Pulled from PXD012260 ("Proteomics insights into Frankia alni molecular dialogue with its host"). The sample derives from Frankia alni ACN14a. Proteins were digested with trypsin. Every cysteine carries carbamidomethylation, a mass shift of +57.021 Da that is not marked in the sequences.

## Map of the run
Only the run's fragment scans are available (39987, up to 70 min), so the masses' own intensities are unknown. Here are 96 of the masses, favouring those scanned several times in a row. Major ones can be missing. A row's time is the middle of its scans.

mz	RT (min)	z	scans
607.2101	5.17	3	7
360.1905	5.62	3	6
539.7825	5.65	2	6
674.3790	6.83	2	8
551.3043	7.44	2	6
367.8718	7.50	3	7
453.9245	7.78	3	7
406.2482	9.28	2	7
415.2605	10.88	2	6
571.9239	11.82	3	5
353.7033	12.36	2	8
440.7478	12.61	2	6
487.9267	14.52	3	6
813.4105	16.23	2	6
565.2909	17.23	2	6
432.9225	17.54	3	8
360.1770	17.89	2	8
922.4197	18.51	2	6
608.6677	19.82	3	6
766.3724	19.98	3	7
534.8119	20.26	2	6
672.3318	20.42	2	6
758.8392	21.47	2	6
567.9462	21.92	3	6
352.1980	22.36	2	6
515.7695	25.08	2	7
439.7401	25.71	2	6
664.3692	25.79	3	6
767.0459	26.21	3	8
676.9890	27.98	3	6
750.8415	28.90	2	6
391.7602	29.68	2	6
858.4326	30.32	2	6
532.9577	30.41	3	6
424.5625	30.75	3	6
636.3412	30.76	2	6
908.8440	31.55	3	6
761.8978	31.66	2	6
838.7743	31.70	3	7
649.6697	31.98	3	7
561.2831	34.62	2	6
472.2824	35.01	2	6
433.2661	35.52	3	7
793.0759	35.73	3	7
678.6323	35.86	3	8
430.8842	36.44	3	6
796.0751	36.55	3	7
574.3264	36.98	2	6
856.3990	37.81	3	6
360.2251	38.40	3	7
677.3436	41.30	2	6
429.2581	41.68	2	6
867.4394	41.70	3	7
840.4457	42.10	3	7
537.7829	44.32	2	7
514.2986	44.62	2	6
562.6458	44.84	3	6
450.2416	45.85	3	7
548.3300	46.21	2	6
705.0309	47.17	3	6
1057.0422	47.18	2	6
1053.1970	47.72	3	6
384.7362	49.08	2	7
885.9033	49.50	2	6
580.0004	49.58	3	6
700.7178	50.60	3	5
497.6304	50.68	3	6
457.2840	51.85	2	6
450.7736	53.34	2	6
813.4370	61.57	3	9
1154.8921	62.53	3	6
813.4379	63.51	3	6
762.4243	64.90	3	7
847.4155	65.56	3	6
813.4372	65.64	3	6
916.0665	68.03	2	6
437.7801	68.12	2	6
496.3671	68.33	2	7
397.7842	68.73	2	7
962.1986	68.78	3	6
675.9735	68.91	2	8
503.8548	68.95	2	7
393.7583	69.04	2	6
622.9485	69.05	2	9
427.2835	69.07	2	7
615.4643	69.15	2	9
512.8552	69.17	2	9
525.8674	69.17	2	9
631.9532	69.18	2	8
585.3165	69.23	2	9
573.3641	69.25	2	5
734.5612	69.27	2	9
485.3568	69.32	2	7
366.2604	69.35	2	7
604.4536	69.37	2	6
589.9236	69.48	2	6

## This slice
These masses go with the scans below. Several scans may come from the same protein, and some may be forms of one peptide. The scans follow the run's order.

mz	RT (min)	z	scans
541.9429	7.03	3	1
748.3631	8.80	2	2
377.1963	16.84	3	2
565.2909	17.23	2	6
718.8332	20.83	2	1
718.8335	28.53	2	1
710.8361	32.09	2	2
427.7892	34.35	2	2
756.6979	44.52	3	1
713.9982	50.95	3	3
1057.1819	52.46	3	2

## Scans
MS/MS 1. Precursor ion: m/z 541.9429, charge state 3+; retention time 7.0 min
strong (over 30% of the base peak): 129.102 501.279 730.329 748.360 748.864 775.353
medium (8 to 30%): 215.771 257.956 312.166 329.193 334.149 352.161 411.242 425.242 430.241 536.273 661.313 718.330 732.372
Call: KHRSPGSVGGCATPGR
Est. probability: 0.90
Other possibilities: -
Ions assigned:
312.166,y3-NH3
329.193,y3
425.242,b8^2+
430.241,y4
501.279,y5
536.273,precursor-NH3^3+
661.313,y6
718.330,y7
748.360,y15^2+
748.864,y15^2+ isotope
775.353,y8

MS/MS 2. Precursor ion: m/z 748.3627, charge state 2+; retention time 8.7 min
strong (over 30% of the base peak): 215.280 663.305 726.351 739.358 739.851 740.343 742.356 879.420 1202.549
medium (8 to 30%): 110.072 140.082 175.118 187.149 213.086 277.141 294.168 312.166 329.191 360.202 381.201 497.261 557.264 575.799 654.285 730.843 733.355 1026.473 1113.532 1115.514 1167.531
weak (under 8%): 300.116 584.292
Call: HRSPGSVGGCATPGR
Est. probability: 0.90
Other possibilities: -
Ions assigned:
110.072,imm H
175.118,y1
277.141,b2-NH3
294.168,b2
312.166,y3-NH3
329.191,y3
381.201,b3
739.358,precursor-H2O^2+
739.851,precursor-NH3^2+
1115.514,y12
1167.531,b12
1202.549,y13

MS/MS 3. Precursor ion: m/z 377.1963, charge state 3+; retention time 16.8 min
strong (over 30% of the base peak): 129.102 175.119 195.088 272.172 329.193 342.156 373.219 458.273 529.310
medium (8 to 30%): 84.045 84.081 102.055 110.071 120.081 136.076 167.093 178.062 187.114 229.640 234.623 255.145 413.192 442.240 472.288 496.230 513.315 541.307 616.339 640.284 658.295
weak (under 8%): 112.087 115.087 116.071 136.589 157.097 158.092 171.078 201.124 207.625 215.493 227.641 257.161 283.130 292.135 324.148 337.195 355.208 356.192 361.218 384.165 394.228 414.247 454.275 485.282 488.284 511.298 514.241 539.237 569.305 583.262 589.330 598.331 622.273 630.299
Call: GHFATSGVTPR
Est. probability: 0.99
Other possibilities: -
Ions assigned:
110.071,imm H
112.087,imm R-NH3
120.081,imm F
129.102,internal-GV-CO
136.589,y2^2+
157.097,internal-GV
158.092,y1-NH3
167.093,a2
175.119,y1
187.114,y3^2+
195.088,b2
201.124,internal-VT
227.641,y4-H2O^2+
255.145,y2-NH3
272.172,y2
292.135,b6-H2O^2+
324.148,b3-H2O
342.156,b3
355.208,y3-H2O
356.192,y3-NH3
373.219,y3
413.192,b4
454.275,y4-H2O
472.288,y4
496.230,b5-H2O
511.298,y5-H2O
514.241,b5
529.310,y5
583.262,b6-H2O
598.331,y6-H2O
616.339,y6
630.299,a7
640.284,b7-H2O
658.295,b7

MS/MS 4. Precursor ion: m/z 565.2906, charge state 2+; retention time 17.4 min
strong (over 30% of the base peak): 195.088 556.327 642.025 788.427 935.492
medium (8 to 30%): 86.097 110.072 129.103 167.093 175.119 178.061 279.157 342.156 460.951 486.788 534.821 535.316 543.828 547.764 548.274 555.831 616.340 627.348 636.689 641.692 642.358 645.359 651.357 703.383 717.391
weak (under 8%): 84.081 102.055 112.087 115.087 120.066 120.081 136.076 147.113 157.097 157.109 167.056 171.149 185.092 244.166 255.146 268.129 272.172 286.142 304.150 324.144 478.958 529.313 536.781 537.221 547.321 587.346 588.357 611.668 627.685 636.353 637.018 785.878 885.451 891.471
Same neutral mass as scan 3, in a different charge state. The peaks in common include that scan's b2, b3, y1, y2, y5 and y6.
Call: GHFATSGVTPR
Est. probability: 0.99
Other possibilities: -
Ions assigned:
110.072,imm H
112.087,imm R-NH3
120.081,imm F
129.103,internal-GV-CO
157.097,internal-GV
157.109,y1-H2O
167.093,a2
175.119,y1
195.088,b2
255.146,y2-NH3
272.172,y2
324.144,b3-H2O
342.156,b3
529.313,y5
536.781,y10^2+
616.340,y6
717.391,y7
788.427,y8
935.492,y9

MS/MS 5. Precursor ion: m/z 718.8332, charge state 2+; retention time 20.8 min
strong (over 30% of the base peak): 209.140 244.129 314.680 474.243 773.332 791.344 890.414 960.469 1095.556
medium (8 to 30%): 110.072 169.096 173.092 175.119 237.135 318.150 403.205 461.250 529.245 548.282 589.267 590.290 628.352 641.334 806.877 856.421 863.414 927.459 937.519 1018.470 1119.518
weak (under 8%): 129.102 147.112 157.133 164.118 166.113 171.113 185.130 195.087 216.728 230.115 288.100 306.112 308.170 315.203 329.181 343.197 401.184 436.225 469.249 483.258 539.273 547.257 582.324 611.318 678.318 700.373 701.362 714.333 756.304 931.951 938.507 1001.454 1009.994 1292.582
Call: LGM[Oxidation]TQVW[Oxidation]DANNR
Est. probability: 0.90
Other possibilities: -
Ions assigned:
171.113,b2
175.119,y1
230.115,internal-TQ
288.100,internal-GM[Oxidation]T-H2O
306.112,internal-GM[Oxidation]T
318.150,b3
329.181,internal-TQV
401.184,b4-H2O
403.205,y3
474.243,y4
483.258,b5-CH4SO
529.245,b5-H2O
547.257,b5
582.324,b6-CH4SO
589.267,y5
773.332,y6-H2O
791.344,y6
890.414,y7
1018.470,y8
1119.518,y9

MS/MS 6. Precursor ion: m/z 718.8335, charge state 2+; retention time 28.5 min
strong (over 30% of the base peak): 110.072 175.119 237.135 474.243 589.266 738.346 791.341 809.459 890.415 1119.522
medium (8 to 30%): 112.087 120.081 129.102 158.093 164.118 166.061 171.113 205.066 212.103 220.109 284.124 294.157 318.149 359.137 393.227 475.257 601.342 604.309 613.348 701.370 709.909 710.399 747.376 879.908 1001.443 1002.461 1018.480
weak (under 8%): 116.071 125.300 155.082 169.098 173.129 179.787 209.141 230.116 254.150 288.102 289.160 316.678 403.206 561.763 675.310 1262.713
The same precursor as scan 5, but 8 min later. Shared peaks include that scan's y1, y3, y4, y5, y6, y7, y8 and y9.
Call: LGM[Oxidation]TQVW[Oxidation]DANNR
Est. probability: 0.90
Other possibilities: -
Ions assigned:
112.087,imm R-NH3
158.093,y1-NH3
171.113,b2
175.119,y1
205.066,internal-GM[Oxidation]
212.103,internal-TQ-H2O
230.116,internal-TQ
254.150,b3-CH4SO
289.160,y2
318.149,b3
403.206,y3
474.243,y4
589.266,y5
791.341,y6
890.415,y7
1001.443,y8-NH3
1018.480,y8
1119.522,y9

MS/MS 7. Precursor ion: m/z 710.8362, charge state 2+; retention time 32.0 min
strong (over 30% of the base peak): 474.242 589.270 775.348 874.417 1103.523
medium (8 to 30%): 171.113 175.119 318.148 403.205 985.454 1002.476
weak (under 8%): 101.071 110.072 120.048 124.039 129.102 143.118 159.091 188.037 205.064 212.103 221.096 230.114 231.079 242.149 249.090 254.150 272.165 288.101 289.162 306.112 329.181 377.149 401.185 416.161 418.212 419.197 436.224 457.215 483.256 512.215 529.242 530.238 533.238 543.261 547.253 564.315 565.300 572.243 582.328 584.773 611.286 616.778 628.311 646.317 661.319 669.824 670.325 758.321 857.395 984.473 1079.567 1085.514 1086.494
Compared with scan 5, the neutral mass is about 15.99 Da lighter. The peaks in common include scan 5's b2, b3, b5, y1, y3, y4 and y5. Shifted by that mass: scan 5's y6 to 775.348, y7 to 874.417, y8 to 1002.476, y9 to 1103.523.
Call: LGM[Oxidation]TQVWDANNR
Est. probability: 0.99
Other possibilities: -
Ions assigned:
101.071,imm Q
143.118,a2
159.091,imm W
171.113,b2
175.119,y1
205.064,internal-GM[Oxidation]
212.103,internal-TQ-H2O
221.096,internal-M[Oxidation]T-CO
230.114,internal-TQ
231.079,internal-M[Oxidation]T-H2O
249.090,internal-M[Oxidation]T
254.150,b3-CH4SO
288.101,internal-GM[Oxidation]T-H2O
289.162,y2
306.112,internal-GM[Oxidation]T
318.148,b3
329.181,internal-TQV
377.149,internal-M[Oxidation]TQ
401.185,b4-H2O
403.205,y3
419.197,b4
457.215,y4-NH3
474.242,y4
483.256,b5-CH4SO
529.242,b5-H2O
543.261,y9-H2O^2+
547.253,b5
572.243,y5-NH3
582.328,b6-CH4SO
589.270,y5
616.778,y10-H2O^2+
628.311,b6-H2O
646.317,b6
758.321,y6-NH3
775.348,y6
857.395,y7-NH3
874.417,y7
984.473,y8-H2O
985.454,y8-NH3
1002.476,y8
1085.514,y9-H2O
1086.494,y9-NH3
1103.523,y9

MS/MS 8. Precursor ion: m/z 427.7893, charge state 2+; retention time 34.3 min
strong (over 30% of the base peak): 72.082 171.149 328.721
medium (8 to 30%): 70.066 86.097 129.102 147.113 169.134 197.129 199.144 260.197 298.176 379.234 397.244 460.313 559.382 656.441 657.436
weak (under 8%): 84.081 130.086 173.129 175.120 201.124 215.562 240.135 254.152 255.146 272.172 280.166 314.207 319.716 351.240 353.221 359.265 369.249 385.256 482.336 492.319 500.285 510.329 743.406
Call: VVPVTVIK
Est. probability: 0.99
Other possibilities: -
Ions assigned:
70.066,imm P
72.082,imm V
84.081,imm K-NH3
86.097,imm L/I
129.102,y1-H2O
130.086,y1-NH3
147.113,y1
169.134,internal-VP-CO
171.149,a2
173.129,internal-VT-CO
197.129,internal-VP
199.144,b2
201.124,internal-VT
260.197,y2
280.166,internal-PVT-H2O
298.176,internal-PVT
314.207,internal-TVI
319.716,y6-H2O^2+
328.721,y6^2+
359.265,y3
369.249,y7-H2O^2+
397.244,internal-VPVT
460.313,y4
510.329,internal-PVTVI
559.382,y5
656.441,y6

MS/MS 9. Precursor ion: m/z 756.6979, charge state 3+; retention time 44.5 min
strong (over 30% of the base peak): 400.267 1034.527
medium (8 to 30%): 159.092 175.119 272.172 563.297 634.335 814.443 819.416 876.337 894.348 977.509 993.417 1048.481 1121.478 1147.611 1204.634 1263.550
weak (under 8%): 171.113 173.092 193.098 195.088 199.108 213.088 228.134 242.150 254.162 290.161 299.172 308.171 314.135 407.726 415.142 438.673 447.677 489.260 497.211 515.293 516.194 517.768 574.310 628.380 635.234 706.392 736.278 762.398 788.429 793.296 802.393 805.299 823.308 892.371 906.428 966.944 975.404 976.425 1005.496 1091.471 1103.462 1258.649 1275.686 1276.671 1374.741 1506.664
Call: TPDSDGYSAVQLGYGEIDPRK
Est. probability: 0.98
Other possibilities: -
Ions assigned:
171.113,a2
199.108,b2
213.088,internal-PD
228.134,internal-VQ
242.150,internal-QL
254.162,internal-PR
299.172,internal-AVQ
314.135,b3
400.267,y3
407.726,y7^2+
489.260,y8^2+
515.293,y4
516.194,b5
517.768,y9^2+
574.310,y10^2+
628.380,y5
635.234,internal-PDSDGY
736.278,b7
805.299,b8-H2O
814.443,y7
823.308,b8
876.337,b9-H2O
894.348,b9
975.404,b10-H2O
977.509,y8
993.417,b10
1034.527,y9
1103.462,b11-H2O
1121.478,b11
1147.611,y10
1258.649,y11-NH3
1374.741,y12
Likely also present: TAYTLRPDDDDWGQAGTMVR, charge 3, m/z 756.68; its peaks: b2 173.092, y1 175.119, y5 563.297, y6 634.335, b6 706.392, y7 762.398, y8 819.416, y9 1005.496, b11 1263.550

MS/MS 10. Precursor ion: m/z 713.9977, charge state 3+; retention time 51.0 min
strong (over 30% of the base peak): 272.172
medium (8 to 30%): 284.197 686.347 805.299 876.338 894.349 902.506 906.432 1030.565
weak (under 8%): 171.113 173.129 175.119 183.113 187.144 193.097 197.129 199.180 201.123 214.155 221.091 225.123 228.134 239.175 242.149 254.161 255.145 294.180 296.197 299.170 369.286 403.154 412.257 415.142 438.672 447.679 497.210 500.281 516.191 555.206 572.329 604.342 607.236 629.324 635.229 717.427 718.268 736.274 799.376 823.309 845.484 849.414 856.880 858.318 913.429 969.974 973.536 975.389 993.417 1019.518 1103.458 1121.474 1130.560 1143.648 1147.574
Against scan 9, the neutral mass is about 128.10 Da lighter. Shared peaks include that scan's b5, b7, b8, b9, b10 and b11. Moved by the same mass: scan 9's y3 to 272.172 (y2 here), y5 to 500.281 (y4 here), y7 to 686.347 (y6 here), y8 to 849.414 (y7 here), y9 to 906.432 (y8 here).
Call: TPDSDGYSAVQLGYGEIDPR
Est. probability: 0.99
Other possibilities: -
Ions assigned:
171.113,a2
175.119,y1
193.097,internal-GY-CO
214.155,internal-QL-CO
221.091,internal-GY
228.134,internal-VQ
242.149,internal-QL
254.161,y2-H2O
255.145,y2-NH3
272.172,y2
299.170,internal-AVQ
412.257,internal-AVQL
500.281,y4
516.191,b5
555.206,b6-H2O
629.324,y5
635.229,internal-PDSDGY
686.347,y6
718.268,b7-H2O
736.274,b7
805.299,b8-H2O
823.309,b8
849.414,y7
876.338,b9-H2O
894.349,b9
906.432,y8
993.417,b10
1019.518,y9
1103.458,b11-H2O
1121.474,b11
1147.574,y10

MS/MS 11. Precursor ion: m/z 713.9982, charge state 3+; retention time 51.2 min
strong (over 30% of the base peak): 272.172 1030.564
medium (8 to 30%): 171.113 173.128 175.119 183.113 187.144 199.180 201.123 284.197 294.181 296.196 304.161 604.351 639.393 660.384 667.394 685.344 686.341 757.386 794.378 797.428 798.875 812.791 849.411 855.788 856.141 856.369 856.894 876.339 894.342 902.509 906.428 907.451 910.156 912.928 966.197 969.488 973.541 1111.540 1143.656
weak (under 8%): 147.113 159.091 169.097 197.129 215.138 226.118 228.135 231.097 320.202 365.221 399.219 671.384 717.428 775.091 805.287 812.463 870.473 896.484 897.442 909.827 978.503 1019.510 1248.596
Same precursor as scan 10 and at about the same time. The peaks in common include that scan's b9, y1, y2, y6, y7, y8 and y9.
Call: TPDSDGYSAVQLGYGEIDPR
Est. probability: 0.90
Other possibilities: -
Ions assigned:
171.113,a2
175.119,y1
272.172,y2
686.341,y6
805.287,b8-H2O
849.411,y7
876.339,b9-H2O
894.342,b9
906.428,y8
1019.510,y9

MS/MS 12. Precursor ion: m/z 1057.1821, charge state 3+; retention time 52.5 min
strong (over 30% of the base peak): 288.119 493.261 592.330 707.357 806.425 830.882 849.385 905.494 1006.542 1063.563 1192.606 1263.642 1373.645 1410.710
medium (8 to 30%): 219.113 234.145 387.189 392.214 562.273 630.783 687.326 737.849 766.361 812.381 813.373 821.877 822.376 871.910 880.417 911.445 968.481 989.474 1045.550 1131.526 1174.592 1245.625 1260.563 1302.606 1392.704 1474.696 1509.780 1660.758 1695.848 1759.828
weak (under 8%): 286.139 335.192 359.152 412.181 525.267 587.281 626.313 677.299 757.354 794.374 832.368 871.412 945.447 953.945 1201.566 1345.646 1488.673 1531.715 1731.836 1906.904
Call: TADAGNYRPGQELTGEVFAEGTVVDVTGTSK
Est. probability: 0.99
Other possibilities: -
Ions assigned:
219.113,internal-FA
234.145,y2
286.139,internal-GEV
288.119,b3
335.192,y3
359.152,b4
387.189,internal-TGEV
392.214,y4
412.181,internal-PGQE
493.261,y5
525.267,internal-PGQEL
592.330,y6
626.313,internal-PGQELT
630.783,b12^2+
687.326,b13^2+
707.357,y7
737.849,b14^2+
757.354,b15-H2O^2+
766.361,b15^2+
806.425,y8
821.877,b16-H2O^2+
822.376,b16-NH3^2+
830.882,b16^2+
849.385,b8
871.412,b17-H2O^2+
871.910,b17-NH3^2+
880.417,b17^2+
905.494,y9
953.945,b18^2+
989.474,b19^2+
1006.542,y10
1045.550,y11-H2O
1063.563,y11
1131.526,b11
1174.592,y12-H2O
1192.606,y12
1245.625,y13-H2O
1260.563,b12
1263.642,y13
1345.646,a13
1373.645,b13
1392.704,y14-H2O
1410.710,y14
1474.696,b14
1509.780,y15
1531.715,b15
1660.758,b16
1695.848,y17
1731.836,a17
1759.828,b17
1906.904,b18

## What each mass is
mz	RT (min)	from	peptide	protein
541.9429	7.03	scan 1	KHRSPGSVGGCATPGR	rplC
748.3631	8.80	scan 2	HRSPGSVGGCATPGR	rplC
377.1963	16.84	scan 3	GHFATSGVTPR	rplC
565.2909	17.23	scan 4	GHFATSGVTPR	rplC
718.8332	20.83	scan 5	LGM[Oxidation]TQVW[Oxidation]DANNR	rplC
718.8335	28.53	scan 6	LGM[Oxidation]TQVW[Oxidation]DANNR	rplC
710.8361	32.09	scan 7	LGM[Oxidation]TQVWDANNR	rplC
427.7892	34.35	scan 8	VVPVTVIK	rplC
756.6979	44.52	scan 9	TPDSDGYSAVQLGYGEIDPRK	rplC
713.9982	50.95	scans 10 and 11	TPDSDGYSAVQLGYGEIDPR	rplC
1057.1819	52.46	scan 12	TADAGNYRPGQELTGEVFAEGTVVDVTGTSK	rplC

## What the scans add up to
- Scans 1, 2, 3, 4, 5, 6, 7, 8, 9, 10, 11 and 12: 8 peptides of Large ribosomal subunit protein uL3 (rplC, Q0RRS1). These scans cover residues 14-33, 44-64, 71-81, 89-119 and 144-159 of its 234 residues.